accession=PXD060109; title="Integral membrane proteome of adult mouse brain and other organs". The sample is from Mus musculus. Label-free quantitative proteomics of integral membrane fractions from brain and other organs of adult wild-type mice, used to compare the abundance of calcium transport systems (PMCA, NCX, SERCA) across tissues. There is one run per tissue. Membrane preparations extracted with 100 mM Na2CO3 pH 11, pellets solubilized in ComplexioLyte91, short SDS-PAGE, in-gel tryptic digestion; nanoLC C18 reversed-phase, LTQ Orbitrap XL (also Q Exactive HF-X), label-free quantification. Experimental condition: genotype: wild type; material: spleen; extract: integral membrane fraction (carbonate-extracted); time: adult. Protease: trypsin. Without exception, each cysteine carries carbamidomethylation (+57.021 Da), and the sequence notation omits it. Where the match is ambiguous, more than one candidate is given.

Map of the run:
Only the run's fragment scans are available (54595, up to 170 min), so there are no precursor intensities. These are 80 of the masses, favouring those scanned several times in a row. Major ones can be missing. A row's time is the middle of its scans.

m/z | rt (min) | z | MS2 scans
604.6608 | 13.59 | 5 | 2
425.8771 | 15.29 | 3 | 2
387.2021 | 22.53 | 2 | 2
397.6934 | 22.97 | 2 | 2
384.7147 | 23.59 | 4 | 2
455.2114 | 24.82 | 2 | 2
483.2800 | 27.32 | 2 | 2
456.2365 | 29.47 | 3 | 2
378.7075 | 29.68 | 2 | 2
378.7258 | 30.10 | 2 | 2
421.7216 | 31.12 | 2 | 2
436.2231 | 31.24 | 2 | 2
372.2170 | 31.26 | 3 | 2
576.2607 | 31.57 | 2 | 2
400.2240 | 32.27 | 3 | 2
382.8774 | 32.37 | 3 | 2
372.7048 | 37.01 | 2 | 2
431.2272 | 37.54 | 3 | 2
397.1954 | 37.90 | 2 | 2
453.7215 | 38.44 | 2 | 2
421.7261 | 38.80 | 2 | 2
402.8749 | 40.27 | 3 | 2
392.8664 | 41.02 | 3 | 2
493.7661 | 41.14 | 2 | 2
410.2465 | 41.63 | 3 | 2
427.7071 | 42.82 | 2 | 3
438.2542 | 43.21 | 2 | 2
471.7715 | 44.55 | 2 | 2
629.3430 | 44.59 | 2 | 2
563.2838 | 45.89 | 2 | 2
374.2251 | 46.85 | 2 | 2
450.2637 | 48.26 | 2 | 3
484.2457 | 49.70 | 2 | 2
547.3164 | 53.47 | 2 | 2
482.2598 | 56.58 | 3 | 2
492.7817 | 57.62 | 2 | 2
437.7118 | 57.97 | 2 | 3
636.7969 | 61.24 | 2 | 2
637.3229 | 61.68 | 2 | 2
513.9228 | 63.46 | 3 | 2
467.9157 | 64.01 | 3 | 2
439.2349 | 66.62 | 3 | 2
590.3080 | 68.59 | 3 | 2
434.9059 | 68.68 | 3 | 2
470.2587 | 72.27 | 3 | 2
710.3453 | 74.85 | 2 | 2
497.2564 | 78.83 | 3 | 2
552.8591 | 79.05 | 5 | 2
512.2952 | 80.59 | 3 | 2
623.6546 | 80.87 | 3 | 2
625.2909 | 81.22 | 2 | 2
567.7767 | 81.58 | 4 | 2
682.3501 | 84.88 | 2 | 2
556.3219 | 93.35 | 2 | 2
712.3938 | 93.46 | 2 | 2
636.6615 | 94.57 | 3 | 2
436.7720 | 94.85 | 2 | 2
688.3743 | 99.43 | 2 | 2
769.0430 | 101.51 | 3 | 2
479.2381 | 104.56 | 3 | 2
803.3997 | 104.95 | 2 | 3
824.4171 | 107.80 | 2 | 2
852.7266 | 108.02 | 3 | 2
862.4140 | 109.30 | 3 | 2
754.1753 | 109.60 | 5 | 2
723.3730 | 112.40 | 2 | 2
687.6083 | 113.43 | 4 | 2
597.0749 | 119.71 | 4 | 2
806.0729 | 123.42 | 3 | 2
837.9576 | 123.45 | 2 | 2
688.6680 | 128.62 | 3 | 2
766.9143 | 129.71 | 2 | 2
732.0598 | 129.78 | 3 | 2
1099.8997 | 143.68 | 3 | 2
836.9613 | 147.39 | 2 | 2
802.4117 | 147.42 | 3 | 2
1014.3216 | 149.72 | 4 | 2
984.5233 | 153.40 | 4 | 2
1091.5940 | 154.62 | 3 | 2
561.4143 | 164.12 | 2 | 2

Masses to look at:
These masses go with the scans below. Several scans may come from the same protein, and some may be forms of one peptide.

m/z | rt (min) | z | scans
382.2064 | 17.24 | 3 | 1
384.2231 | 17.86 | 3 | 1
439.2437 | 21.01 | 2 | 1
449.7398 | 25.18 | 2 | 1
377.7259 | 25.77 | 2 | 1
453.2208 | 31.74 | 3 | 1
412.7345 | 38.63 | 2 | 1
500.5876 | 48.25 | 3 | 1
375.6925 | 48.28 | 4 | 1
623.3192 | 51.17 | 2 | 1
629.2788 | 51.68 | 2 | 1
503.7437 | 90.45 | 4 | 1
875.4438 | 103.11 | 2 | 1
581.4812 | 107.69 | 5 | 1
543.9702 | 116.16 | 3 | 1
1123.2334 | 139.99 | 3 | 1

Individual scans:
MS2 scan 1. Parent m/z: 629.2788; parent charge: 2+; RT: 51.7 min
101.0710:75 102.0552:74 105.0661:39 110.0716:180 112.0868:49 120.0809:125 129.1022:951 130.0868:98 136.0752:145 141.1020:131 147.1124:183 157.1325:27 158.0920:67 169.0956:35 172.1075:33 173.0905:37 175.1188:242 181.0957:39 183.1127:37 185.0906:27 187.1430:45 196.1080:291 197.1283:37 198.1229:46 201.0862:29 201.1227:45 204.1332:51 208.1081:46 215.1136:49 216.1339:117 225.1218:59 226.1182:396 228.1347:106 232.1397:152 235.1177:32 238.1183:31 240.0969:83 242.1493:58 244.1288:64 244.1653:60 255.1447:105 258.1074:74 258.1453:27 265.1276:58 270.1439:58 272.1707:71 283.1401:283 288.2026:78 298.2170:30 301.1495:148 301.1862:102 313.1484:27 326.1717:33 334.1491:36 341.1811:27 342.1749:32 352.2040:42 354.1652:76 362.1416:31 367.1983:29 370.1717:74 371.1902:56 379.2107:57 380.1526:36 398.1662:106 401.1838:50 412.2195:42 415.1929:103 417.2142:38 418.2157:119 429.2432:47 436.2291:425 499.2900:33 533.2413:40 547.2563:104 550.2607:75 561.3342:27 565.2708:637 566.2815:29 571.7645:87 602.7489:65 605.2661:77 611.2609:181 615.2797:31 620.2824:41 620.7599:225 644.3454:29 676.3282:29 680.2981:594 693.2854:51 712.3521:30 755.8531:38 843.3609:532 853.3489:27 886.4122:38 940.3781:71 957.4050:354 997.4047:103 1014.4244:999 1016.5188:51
Shortlist:
1. [Formyl]-SKGNYDEGFGR [90%]
Peak annotations:
- 102.06: E immonium
- 112.09: R-17 immonium
- 120.08: F immonium
- 136.08: Y immonium
- 158.09: y1-17
- 175.12: y1
- 215.11: y2-17
- 216.13: a2
- 226.12: b2-18
- 232.14: y2
- 244.13: b2
- 283.14: y5^2
- 301.15: b3
- 379.21: y3
- 398.17: b4-17
- 415.19: b4
- 418.22: y4-18
- 436.23: y4
- 547.26: y5-18
- 565.27: y5
- 571.76: y10^2
- 620.76: precursor-17^2
- 680.30: y6
- 693.29: b6
- 843.36: y7
- 940.38: y8-17
- 957.41: y8
- 997.40: y9-17
- 1014.42: y9

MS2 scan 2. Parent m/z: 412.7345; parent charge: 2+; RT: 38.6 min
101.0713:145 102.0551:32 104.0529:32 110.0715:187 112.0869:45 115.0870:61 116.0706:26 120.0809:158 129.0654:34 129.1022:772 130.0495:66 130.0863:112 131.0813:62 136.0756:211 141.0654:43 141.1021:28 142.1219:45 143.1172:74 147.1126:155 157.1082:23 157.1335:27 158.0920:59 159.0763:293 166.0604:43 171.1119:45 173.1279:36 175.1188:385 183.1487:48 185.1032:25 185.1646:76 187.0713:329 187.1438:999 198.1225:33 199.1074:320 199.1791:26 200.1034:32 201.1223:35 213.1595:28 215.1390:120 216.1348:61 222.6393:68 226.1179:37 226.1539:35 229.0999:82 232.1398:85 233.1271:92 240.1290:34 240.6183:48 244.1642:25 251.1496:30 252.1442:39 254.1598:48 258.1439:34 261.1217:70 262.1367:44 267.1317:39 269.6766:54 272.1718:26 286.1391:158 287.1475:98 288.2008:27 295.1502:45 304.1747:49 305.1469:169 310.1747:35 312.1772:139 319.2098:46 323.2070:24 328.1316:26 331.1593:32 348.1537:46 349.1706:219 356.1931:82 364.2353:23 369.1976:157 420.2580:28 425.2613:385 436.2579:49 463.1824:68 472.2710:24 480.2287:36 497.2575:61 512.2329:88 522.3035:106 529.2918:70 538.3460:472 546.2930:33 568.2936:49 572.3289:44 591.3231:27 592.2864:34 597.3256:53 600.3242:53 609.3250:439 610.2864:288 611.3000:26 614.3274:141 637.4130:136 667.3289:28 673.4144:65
Shortlist:
1. SKSFSLR [95%]
Peak annotations:
- 112.09: R-17 immonium
- 120.08: F immonium
- 157.11: y1-18
- 158.09: y1-17
- 175.12: y1
- 198.12: b2-18
- 199.11: b2-17
- 216.13: b2
- 286.14: b3-17
- 288.20: y2
- 522.30: y4
- 591.32: y5-18
- 609.33: y5

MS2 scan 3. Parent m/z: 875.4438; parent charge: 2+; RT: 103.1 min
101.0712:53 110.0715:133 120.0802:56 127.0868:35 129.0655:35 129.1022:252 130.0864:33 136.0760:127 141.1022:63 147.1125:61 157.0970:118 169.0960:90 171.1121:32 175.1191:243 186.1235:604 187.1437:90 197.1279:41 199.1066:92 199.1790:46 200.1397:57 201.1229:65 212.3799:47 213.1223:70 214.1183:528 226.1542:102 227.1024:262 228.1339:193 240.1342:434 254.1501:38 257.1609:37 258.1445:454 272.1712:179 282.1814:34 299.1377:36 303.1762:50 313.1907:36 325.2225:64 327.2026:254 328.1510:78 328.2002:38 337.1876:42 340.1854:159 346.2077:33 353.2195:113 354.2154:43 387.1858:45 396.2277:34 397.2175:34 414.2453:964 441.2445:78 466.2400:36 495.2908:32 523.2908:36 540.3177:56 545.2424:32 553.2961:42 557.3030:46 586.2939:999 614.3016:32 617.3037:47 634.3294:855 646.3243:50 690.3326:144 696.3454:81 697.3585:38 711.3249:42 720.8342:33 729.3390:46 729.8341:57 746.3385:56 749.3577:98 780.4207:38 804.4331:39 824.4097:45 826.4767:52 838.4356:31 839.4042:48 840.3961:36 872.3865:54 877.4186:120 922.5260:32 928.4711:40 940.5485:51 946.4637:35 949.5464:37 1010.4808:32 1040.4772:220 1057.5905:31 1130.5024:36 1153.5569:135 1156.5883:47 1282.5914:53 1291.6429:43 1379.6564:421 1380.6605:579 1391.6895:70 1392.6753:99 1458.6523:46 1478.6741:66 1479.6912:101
Shortlist:
1. GVTLPELYQDPAYQR [99%]
Peak annotations:
- 101.07: Q immonium
- 129.10: a2
- 136.08: Y immonium
- 157.10: b2
- 175.12: y1
- 240.13: b3-18
- 258.14: b3
- 303.18: y2
- 340.19: int LPE
- 353.22: b4-18
- 466.24: y3
- 617.30: y5-17
- 634.33: y5
- 690.33: y11^2
- 746.34: int PELYQD
- 749.36: y6
- 877.42: y7
- 1040.48: y8
- 1153.56: y9
- 1379.66: y11
- 1380.66: y11 isotope

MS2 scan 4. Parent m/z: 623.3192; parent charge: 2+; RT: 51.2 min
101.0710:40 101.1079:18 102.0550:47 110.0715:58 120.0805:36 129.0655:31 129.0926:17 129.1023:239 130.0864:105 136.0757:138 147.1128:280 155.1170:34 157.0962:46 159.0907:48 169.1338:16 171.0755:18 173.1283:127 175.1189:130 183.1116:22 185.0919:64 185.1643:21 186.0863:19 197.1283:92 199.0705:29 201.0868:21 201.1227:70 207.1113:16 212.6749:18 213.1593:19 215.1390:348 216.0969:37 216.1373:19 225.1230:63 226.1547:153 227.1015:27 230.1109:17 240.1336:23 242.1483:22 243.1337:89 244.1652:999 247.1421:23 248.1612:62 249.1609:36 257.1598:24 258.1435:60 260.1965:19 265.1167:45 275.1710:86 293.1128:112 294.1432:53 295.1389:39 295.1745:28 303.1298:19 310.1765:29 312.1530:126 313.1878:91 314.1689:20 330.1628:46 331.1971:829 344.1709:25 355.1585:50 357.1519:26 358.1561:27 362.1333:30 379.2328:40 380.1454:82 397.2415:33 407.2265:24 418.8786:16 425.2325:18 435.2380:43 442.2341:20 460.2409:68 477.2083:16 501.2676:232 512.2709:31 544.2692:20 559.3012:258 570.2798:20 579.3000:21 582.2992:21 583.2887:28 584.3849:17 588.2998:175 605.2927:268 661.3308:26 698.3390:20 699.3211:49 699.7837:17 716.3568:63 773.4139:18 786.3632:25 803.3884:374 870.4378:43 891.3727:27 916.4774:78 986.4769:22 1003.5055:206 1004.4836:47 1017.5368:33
Shortlist:
1. ELSISQSPEQK [99%]
Peak annotations:
- 101.07: Q immonium
- 101.11: K immonium
- 102.06: a1
- 129.10: y1-18
- 130.09: y1-17
- 147.11: y1
- 215.14: a2
- 225.12: b2-18
- 243.13: b2
- 257.16: y2-18
- 258.14: y2-17
- 275.17: y2
- 303.13: int SQS
- 312.15: b3-18
- 330.16: b3
- 355.16: int PEQ
- 501.27: y4
- 512.27: b5-18
- 588.30: y5
- 716.36: y6
- 786.36: y7-17
- 803.39: y7
- 916.48: y8
- 986.48: y9-17
- 1003.51: y9

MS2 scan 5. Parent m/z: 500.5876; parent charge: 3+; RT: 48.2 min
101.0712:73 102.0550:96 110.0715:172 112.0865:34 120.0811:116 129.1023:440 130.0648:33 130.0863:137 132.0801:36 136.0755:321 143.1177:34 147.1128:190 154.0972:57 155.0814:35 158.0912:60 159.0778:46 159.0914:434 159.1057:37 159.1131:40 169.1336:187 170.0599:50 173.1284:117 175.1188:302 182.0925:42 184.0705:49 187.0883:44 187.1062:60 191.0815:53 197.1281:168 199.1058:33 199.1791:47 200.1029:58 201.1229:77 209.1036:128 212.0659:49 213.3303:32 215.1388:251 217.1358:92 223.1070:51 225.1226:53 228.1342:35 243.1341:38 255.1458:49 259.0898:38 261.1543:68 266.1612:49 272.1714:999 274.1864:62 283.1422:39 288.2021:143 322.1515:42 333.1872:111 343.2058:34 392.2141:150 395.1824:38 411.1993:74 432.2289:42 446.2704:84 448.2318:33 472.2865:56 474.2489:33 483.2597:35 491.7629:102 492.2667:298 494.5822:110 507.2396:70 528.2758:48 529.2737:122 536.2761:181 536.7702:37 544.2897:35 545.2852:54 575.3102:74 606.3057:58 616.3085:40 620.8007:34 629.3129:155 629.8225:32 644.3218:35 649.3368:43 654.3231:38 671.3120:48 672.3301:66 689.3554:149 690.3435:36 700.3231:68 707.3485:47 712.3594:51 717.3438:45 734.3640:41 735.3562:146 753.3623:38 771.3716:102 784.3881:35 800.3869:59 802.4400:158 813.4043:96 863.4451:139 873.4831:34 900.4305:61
Shortlist:
1. ELWAHKEVDSGTK [99%]
Peak annotations:
- 102.06: a1
- 110.07: H immonium
- 129.10: y1-18
- 130.09: y1-17
- 147.11: y1
- 159.09: W immonium
- 215.14: a2
- 225.12: b2-18
- 243.13: b2
- 392.21: y4
- 395.18: int WAH
- 411.20: b3-18
- 432.23: y8^2
- 494.58: precursor-18^3
- 507.24: y5
- 536.28: y10^2
- 606.31: y6
- 620.80: y11-17^2
- 629.31: y11^2
- 717.34: y7-18
- 735.36: y7
- 863.45: y8

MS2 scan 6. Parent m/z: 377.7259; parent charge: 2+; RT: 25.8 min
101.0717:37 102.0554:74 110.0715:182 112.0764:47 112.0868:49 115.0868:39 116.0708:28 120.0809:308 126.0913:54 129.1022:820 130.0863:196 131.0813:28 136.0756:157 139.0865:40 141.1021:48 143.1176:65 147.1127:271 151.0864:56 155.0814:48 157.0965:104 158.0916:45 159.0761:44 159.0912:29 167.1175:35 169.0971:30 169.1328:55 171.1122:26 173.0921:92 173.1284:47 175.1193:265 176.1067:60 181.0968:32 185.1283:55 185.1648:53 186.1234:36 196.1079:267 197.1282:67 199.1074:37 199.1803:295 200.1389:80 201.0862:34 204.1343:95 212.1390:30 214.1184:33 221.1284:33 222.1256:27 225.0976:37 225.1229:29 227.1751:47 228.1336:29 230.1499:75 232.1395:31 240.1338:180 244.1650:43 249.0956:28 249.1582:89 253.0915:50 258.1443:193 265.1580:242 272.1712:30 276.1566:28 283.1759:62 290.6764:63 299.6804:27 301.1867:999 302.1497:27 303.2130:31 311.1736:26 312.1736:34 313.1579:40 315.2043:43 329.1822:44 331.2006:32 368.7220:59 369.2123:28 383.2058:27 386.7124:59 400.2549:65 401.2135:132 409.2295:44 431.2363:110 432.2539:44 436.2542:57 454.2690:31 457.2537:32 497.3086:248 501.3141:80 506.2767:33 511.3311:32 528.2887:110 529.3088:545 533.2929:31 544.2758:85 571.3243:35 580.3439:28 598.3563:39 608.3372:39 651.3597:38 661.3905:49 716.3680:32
Shortlist:
1. SPLGVGPK [90%]
Peak annotations:
- 129.10: y1-18
- 130.09: y1-17
- 147.11: y1
- 157.10: a2
- 214.12: int GVG
- 244.17: y2
- 283.18: y3-18
- 301.19: y3
- 311.17: int GVGP
- 368.72: precursor-18^2
- 369.21: precursor-17^2
- 400.25: y4
- 436.25: b5-18
- 454.27: b5
- 580.34: a7
- 608.34: b7

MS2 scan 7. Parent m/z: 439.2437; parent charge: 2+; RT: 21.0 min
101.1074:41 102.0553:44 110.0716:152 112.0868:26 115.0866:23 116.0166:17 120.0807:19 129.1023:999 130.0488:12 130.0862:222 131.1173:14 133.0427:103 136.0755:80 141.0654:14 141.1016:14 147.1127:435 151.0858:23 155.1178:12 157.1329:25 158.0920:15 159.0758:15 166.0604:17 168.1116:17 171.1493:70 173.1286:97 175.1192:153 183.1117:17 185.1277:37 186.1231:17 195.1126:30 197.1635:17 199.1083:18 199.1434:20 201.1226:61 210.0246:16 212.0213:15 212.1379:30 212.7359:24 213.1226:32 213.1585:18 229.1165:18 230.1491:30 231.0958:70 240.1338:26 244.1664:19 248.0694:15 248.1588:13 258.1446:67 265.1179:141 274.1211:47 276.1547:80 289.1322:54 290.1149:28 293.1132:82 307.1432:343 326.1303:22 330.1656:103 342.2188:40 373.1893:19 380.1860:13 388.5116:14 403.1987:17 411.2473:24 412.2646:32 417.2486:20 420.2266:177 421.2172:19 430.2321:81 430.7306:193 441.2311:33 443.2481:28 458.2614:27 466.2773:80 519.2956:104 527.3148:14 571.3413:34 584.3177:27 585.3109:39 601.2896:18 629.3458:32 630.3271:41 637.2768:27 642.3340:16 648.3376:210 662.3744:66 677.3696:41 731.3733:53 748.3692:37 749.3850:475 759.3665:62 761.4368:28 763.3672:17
Shortlist:
1. KTEVLCK [99%]
Peak annotations:
- 101.11: a1
- 102.06: E immonium
- 129.10: y1-18
- 130.09: y1-17
- 133.04: C(cam) immonium
- 147.11: y1
- 201.12: int EV-28
- 212.14: b2-18
- 213.12: b2-17
- 213.16: int VL
- 229.12: int EV
- 230.15: b2
- 231.10: int TE
- 274.12: int LC
- 289.13: y2-18
- 290.11: y2-17
- 307.14: y2
- 330.17: int TEV
- 373.19: int VLC
- 403.20: y3-17
- 420.23: y3
- 430.73: precursor-17^2
- 441.23: b4-17
- 443.25: int TEVL
- 458.26: b4
- 519.30: y4
- 571.34: b5
- 630.33: y5-18
- 648.34: y5
- 731.37: b6
- 749.39: y6

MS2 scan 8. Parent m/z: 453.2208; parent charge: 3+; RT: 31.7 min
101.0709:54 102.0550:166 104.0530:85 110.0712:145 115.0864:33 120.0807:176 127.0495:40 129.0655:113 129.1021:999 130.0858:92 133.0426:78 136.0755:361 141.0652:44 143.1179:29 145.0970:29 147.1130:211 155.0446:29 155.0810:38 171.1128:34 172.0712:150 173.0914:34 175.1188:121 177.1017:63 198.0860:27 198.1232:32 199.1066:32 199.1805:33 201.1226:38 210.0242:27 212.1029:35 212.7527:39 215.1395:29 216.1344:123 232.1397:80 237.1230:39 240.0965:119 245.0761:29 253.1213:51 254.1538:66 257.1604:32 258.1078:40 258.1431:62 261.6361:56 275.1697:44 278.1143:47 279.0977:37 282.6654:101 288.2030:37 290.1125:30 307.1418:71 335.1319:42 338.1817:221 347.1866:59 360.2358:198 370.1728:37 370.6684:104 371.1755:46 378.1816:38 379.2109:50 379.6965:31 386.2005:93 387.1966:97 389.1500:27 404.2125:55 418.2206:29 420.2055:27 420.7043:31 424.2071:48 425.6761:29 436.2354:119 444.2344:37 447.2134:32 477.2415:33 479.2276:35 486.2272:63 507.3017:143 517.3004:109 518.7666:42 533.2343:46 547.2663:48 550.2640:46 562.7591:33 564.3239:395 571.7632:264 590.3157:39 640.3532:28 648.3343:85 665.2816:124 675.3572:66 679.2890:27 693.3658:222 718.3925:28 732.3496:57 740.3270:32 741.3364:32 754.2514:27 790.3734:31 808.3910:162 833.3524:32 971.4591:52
Shortlist:
1. SKGNYDEGFGRK [99%]
Peak annotations:
- 102.06: E immonium
- 120.08: F immonium
- 129.10: y1-18
- 130.09: y1-17
- 136.08: Y immonium
- 147.11: y1
- 172.07: int GN
- 198.12: b2-18
- 199.11: b2-17
- 216.13: b2
- 245.08: int DE
- 254.15: y4^2
- 278.11: int NY
- 279.10: int YD
- 282.67: y5^2
- 335.13: int GNY
- 338.18: y6-18^2
- 347.19: y6^2
- 360.24: y3
- 370.17: b4-17
- 387.20: b4
- 389.15: b7-17^2
- 418.22: int GFGR
- 424.21: y11^3
- 447.21: precursor-18^3
- 486.23: y8^2
- 507.30: y4
- 533.23: b5-17
- 550.26: b5
- 562.76: y10-18^2
- 564.32: y5
- 571.76: y10^2
- 665.28: b6
- 675.36: y6-18
- 693.37: y6
- 790.37: y7-18
- 808.39: y7
- 833.35: b8-18
- 971.46: y8

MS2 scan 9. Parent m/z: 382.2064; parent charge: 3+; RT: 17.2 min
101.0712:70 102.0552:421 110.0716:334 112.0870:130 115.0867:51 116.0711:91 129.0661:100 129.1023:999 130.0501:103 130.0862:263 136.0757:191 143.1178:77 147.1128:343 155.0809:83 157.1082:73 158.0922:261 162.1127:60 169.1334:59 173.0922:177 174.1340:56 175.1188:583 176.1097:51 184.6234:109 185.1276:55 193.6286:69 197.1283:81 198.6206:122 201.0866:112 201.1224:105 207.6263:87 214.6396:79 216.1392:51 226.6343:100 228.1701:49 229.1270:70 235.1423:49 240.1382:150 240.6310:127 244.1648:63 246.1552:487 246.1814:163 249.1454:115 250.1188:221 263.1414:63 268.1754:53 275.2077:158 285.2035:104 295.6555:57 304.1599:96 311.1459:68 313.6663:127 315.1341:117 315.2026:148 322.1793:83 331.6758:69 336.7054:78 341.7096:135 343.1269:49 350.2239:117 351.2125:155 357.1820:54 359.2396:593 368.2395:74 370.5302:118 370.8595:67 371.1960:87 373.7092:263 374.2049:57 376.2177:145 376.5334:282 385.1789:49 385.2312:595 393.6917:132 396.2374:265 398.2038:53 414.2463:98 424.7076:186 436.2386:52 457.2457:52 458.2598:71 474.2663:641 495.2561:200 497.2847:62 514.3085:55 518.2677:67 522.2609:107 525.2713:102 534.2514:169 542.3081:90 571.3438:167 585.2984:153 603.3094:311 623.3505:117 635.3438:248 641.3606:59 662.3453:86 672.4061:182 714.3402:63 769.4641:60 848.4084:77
Shortlist:
1. RKEQEDLAR [99%]
Peak annotations:
- 101.07: Q immonium
- 102.06: E immonium
- 112.09: R-17 immonium
- 157.11: y1-18
- 158.09: y1-17
- 175.12: y1
- 198.62: b3-18^2
- 207.63: b3^2
- 229.13: y2-17
- 246.16: y2
- 263.14: b4-17^2
- 268.18: b2-17
- 285.20: b2
- 357.18: y6-18^2
- 359.24: y3
- 376.53: precursor-17^3
- 385.18: b6-17^2
- 393.69: b6^2
- 396.24: b3-18
- 414.25: b3
- 474.27: y4
- 514.31: a4
- 542.31: b4
- 585.30: y5-18
- 603.31: y5
- 714.34: y6-17

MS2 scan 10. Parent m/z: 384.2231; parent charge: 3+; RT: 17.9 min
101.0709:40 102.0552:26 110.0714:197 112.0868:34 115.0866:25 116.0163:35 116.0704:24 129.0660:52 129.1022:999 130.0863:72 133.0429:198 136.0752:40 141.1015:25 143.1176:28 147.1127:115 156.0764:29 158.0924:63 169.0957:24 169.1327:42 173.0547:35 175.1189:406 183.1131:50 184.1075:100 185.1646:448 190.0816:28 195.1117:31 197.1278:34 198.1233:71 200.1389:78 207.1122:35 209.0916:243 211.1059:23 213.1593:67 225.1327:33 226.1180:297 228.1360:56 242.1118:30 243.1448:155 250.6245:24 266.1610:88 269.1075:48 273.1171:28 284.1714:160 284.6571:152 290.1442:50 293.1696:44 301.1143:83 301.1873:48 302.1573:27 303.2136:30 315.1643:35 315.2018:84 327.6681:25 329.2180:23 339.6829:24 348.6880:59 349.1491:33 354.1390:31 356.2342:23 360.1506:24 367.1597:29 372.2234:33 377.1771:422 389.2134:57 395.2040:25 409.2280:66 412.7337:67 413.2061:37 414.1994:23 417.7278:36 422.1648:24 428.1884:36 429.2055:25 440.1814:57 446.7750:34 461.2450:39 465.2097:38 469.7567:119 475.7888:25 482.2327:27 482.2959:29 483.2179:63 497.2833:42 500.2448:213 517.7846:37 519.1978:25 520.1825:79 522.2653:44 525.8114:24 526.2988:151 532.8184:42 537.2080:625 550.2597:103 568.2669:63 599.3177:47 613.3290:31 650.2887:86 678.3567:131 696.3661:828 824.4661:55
Shortlist:
1. VINKPVSEHK [99%]
Peak annotations:
- 102.06: E immonium
- 110.07: H immonium
- 129.10: y1-18
- 130.09: y1-17
- 147.11: y1
- 185.16: a2
- 207.11: y3^2
- 213.16: b2
- 242.11: y4-17^2
- 250.62: y4^2
- 266.16: y2-18
- 284.17: y2
- 339.68: y6-18^2
- 348.69: y6^2
- 354.14: int SEH
- 395.20: y3-18
- 412.73: y7^2
- 413.21: int PVSE
- 461.25: y8-17^2
- 469.76: y8^2
- 482.23: y4-18
- 483.22: y4-17
- 500.24: y4
- 517.78: y9-17^2
- 526.30: y9^2
- 550.26: int PVSEH
- 599.32: y5
- 678.36: y6-18
- 696.37: y6
- 824.47: y7
Looks chimeric with: AKDGQICSDR (3+, m/z 383.85): y1 175.12, b2 200.14, y2 290.14, b3 315.16, y3 377.18, y4 537.21, b6 613.33, y5 650.29

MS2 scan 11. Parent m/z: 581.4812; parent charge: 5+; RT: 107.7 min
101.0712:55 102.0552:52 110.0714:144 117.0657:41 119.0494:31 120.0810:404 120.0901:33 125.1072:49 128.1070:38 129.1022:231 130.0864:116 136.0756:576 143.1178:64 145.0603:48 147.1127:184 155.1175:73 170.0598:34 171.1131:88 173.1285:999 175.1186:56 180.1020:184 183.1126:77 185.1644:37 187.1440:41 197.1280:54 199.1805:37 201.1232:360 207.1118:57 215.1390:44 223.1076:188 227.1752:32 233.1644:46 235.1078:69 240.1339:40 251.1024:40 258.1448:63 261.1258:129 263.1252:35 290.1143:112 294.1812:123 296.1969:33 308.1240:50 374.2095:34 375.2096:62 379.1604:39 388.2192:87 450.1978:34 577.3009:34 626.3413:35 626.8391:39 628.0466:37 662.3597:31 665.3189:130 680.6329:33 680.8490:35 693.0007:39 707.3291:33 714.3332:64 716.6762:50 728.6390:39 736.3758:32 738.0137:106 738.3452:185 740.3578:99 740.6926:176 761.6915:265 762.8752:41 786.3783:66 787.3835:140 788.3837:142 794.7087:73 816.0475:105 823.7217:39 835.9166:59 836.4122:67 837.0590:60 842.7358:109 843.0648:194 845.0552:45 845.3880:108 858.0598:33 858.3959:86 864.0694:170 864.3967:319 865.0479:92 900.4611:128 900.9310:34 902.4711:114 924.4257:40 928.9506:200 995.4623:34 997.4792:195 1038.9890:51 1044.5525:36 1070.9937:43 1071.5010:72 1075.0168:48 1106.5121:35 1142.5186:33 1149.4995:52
Shortlist:
1. LSLGSYAAM[Oxidation]HGEFYCRPHFQQLFK [99%]
Peak annotations:
- 101.07: Q immonium
- 102.06: E immonium
- 110.07: H immonium
- 117.07: int GS-28
- 120.08: F immonium
- 129.10: y1-18
- 130.09: y1-17
- 136.08: Y immonium
- 143.12: int LG-28
- 145.06: int GS
- 147.11: y1
- 171.11: int LG
- 173.13: a2
- 183.11: b2-18
- 201.12: b2
- 207.11: int YA-28
- 223.11: int SY-28
- 235.11: int YA
- 240.13: int SLG-18
- 251.10: int SY
- 258.14: int SLG
- 290.11: int AAM[Oxidation]
- 294.18: y2
- 296.20: b3-18
- 308.12: int GSY
- 379.16: int GSYA
- 665.32: y15^3
- 680.85: y10^2
- 714.33: y16^3
- 738.01: y17^3
- 738.35: y17^3 isotope
- 761.69: y18^3
- 816.05: y19^3
- 835.92: y12^2
- 836.41: y12^2 isotope
- 845.06: y20^3
- 845.39: y20^3 isotope
- 864.07: y21^3
- 864.40: y21^3 isotope
- 928.95: y14^2
- 997.48: y15^2
- 1044.55: y8
- 1070.99: y16^2
- 1071.50: y16^2 isotope
- 1106.51: y17^2

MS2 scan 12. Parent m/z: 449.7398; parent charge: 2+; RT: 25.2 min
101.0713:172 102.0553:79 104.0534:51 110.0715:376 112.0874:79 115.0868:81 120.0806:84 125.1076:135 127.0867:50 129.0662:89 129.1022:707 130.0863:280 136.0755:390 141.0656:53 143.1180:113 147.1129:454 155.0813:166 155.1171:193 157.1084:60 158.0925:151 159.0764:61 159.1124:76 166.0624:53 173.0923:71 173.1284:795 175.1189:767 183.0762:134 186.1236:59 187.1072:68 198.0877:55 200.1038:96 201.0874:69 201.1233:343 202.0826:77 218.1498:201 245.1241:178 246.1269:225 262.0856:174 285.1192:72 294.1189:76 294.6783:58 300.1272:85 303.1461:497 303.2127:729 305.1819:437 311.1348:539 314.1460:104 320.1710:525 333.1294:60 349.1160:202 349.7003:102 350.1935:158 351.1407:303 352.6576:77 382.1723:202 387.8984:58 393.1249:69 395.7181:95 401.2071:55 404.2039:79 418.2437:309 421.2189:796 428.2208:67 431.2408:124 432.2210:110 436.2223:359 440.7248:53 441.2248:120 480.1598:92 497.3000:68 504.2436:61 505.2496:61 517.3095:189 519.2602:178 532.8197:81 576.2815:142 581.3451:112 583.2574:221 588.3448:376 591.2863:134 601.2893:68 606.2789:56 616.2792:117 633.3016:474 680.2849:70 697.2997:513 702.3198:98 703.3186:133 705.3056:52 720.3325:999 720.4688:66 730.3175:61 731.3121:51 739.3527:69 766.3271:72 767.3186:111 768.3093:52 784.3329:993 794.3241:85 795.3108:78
Shortlist:
1. [Gln->pyro-Glu]-QAQAVDKR [99%]
Peak annotations:
- 101.07: Q immonium
- 112.09: R-17 immonium
- 155.08: a2
- 157.11: y1-18
- 158.09: y1-17
- 175.12: y1
- 183.08: b2
- 294.68: y5^2
- 303.21: y2
- 311.13: b3
- 349.70: y6-18^2
- 350.19: y6-17^2
- 382.17: b4
- 418.24: y3
- 441.22: precursor-17^2
- 517.31: y4
- 588.34: y5

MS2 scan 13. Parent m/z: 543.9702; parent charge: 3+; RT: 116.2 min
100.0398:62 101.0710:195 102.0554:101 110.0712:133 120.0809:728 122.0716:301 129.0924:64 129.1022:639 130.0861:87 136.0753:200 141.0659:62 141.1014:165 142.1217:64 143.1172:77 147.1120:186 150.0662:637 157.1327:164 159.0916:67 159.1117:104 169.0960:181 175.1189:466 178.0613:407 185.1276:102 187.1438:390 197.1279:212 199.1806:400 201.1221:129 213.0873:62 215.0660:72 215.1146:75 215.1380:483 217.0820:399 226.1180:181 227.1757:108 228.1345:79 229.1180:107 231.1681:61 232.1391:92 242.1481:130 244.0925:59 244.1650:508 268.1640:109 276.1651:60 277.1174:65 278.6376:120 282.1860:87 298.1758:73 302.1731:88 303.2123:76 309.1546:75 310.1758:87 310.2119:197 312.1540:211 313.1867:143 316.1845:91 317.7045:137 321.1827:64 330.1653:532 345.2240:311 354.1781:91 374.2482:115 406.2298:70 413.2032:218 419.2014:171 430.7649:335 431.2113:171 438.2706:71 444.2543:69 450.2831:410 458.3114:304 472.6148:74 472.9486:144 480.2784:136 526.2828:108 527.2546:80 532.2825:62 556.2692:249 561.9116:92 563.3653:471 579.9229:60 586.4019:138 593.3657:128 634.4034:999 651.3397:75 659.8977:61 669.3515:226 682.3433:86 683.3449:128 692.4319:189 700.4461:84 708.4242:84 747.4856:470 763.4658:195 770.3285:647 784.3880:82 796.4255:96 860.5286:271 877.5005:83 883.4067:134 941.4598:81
Shortlist:
1. [Acetyl]-GDPSKQDILAIFKR [99%]
Peak annotations:
- 100.04: b1
- 101.07: Q immonium
- 120.08: F immonium
- 175.12: y1
- 215.07: b2
- 282.19: y4^2
- 303.21: y2
- 313.19: int PSK
- 317.70: y5^2
- 374.25: y6^2
- 450.28: y3
- 472.61: y12^3
- 527.25: b5
- 556.27: int PSKQD
- 563.37: y4
- 634.40: y5
- 659.90: y11^2
- 669.35: int PSKQDI
- 708.42: y12^2
- 747.49: y6
- 770.33: b7
- 883.41: b8

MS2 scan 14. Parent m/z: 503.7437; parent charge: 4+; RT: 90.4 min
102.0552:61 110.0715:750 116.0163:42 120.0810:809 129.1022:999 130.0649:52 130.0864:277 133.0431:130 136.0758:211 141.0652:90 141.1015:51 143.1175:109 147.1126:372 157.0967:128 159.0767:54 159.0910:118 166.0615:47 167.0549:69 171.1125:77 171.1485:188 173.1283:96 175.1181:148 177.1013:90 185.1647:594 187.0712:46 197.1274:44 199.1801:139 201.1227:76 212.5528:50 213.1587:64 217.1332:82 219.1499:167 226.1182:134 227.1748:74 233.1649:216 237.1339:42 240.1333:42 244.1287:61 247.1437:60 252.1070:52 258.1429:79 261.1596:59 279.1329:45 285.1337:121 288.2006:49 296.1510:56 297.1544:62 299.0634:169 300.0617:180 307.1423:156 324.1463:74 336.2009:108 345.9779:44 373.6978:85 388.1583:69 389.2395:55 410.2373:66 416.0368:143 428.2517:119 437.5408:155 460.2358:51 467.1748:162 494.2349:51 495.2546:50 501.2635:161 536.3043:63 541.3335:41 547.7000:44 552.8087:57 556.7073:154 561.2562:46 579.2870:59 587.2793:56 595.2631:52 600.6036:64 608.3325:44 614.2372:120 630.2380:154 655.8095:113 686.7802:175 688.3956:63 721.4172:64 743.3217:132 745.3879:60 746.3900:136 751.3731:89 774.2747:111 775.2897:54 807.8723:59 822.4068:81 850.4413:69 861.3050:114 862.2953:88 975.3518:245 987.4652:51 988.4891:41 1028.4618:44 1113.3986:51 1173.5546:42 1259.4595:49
Shortlist:
1. LVADKLIFHNSCFCCK [99%]
Peak annotations:
- 110.07: H immonium
- 120.08: F immonium
- 129.10: y1-18
- 130.09: y1-17
- 133.04: C(cam) immonium
- 147.11: y1
- 185.16: a2
- 213.16: b2
- 307.14: y2
- 428.25: int ADKL
- 467.17: y3
- 547.70: y8-18^2
- 556.71: y8^2
- 600.60: y14^3
- 614.24: y4
- 630.24: y9^2
- 686.78: y10^2
- 743.32: y11^2
- 774.27: y5
- 861.31: y6
- 975.35: y7
- 1259.46: y9

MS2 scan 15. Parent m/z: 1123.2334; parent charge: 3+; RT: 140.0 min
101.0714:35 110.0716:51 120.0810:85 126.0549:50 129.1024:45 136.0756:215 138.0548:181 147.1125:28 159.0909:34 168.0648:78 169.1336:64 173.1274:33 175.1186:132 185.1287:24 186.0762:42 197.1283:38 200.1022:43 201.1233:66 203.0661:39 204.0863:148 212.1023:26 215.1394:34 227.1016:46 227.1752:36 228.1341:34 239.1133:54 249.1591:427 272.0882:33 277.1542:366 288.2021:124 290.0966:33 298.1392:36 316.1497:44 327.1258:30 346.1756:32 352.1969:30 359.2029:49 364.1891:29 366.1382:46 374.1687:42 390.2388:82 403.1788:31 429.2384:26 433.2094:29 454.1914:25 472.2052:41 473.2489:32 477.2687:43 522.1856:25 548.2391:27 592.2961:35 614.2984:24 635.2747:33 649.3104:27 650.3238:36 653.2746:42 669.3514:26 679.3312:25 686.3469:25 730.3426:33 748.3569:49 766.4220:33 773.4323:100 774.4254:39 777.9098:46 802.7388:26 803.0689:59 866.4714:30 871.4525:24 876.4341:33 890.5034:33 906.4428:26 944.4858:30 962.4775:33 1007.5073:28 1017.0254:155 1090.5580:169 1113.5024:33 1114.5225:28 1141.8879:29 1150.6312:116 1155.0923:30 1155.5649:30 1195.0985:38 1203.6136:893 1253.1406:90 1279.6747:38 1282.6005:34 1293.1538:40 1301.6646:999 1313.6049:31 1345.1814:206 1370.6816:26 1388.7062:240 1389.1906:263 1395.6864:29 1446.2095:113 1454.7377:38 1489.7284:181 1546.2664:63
Shortlist:
1. YILSDSSPVPEFPLAYLTSENRDVWAELR [99%]
Peak annotations:
- 120.08: F immonium
- 136.08: Y immonium
- 159.09: W immonium
- 169.13: int PV-28
- 173.13: int LS-28
- 175.12: y1
- 185.13: int LA
- 197.13: int PV
- 201.12: int LS
- 203.07: int SD
- 215.14: int LT
- 227.10: int PE
- 227.18: int IL
- 249.16: a2
- 272.09: int SDS-18
- 277.15: b2
- 288.20: y2
- 290.10: int SDS
- 298.14: int LSD-18
- 316.15: int LSD
- 374.17: int PEF
- 390.24: b3
- 403.18: int LSDS
- 477.27: b4
- 592.30: b5
- 679.33: b6
- 748.36: b7-18
- 773.43: y6
- 876.43: y14^2
- 962.48: b9
- 1017.03: y17^2
- 1090.56: y18^2
- 1195.10: y20-17^2
- 1203.61: y20^2
- 1253.14: y21^2
- 1293.15: y22-17^2
- 1301.66: y22^2
- 1345.18: y23^2
- 1388.71: y24^2
- 1446.21: y25^2
- 1489.73: y26^2
- 1546.27: y27^2

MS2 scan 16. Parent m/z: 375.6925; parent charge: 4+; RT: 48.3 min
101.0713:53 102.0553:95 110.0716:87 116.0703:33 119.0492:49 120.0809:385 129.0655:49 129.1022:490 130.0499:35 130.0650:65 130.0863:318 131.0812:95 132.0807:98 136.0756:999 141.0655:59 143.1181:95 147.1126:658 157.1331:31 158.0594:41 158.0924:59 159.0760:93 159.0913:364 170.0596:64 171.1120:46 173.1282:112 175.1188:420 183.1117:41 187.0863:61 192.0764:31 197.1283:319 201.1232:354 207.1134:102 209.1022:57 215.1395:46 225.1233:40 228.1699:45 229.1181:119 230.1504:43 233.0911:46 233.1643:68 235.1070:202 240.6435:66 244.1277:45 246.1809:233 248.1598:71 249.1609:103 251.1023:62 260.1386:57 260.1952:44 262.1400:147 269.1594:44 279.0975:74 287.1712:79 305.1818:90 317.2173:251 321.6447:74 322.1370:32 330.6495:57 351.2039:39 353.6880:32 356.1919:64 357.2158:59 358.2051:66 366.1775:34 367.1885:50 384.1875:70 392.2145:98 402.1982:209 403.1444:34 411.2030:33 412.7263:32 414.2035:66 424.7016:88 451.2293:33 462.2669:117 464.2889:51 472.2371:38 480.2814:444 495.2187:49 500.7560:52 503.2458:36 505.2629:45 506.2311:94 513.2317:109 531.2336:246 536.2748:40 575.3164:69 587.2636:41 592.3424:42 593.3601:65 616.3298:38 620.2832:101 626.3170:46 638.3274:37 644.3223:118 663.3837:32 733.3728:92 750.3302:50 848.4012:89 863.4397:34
Same neutral mass as scan 5, at another charge and at about the same time. The peaks in common include that scan's y1, y4, y8 and y10^2.
Shortlist:
1. ELWAHKEVDSGTK [99%]
Peak annotations:
- 102.06: a1
- 110.07: H immonium
- 116.07: y2-17^2
- 129.10: y1-18
- 130.09: y1-17
- 147.11: y1
- 159.09: W immonium
- 215.14: a2
- 225.12: b2-18
- 230.15: y2-18
- 248.16: y2
- 287.17: y3-18
- 305.18: y3
- 392.21: y4
- 411.20: b3-18
- 500.76: y9^2
- 536.27: y10^2
- 863.44: y8
Looks chimeric with: SAQLGFK (2+, m/z 375.71): b2 159.08, y3 351.20, y4 464.29, y5 592.34, y6 663.38

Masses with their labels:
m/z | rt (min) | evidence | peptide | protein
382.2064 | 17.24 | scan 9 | RKEQEDLAR | Arfgap3
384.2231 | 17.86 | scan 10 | VINKPVSEHK | Me2
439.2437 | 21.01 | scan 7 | KTEVLCK | Cpt2
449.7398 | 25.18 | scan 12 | [Gln->pyro-Glu]-QAQAVDKR | Arfgap3
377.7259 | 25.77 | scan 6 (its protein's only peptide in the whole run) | SPLGVGPK | Mtcl3 (rests on one peptide)
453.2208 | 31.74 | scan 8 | SKGNYDEGFGRK | Limd2
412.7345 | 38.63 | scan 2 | SKSFSLR | Limd2 (or a close relative)
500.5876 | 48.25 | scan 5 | ELWAHKEVDSGTK | Limd2
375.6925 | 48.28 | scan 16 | ELWAHKEVDSGTK | Limd2
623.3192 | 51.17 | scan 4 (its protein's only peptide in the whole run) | ELSISQSPEQK | Adar (rests on one peptide)
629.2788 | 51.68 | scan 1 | [Formyl]-SKGNYDEGFGR | Limd2
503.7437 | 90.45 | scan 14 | LVADKLIFHNSCFCCK | Limd2
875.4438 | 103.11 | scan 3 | GVTLPELYQDPAYQR | Cpt2
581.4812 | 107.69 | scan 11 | LSLGSYAAM[Oxidation]HGEFYCRPHFQQLFK | Limd2
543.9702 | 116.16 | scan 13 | [Acetyl]-GDPSKQDILAIFKR | Arfgap3
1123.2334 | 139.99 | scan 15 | YILSDSSPVPEFPLAYLTSENRDVWAELR | Cpt2

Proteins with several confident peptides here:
- Scans 1, 2, 5, 8, 11, 14 and 16: 6 peptides of LIM domain-containing protein 2 (Limd2, Q8BGB5). These scans cover residues 28-34, 54-69, 75-110 and 114-126 of its 128 residues. 1 of the peptides could also come from a close relative.
- Scans 3, 7 and 15: 3 peptides of Carnitine O-palmitoyltransferase 2, mitochondrial (Cpt2, P52825). These scans cover residues 79-85, 275-303 and 567-581 of its 658 residues.
- Scans 9, 12 and 13: 3 peptides of ADP-ribosylation factor GTPase-activating protein 3 (Arfgap3, Q9D8S3). These scans cover residues 2-15 and 248-263 of its 523 residues.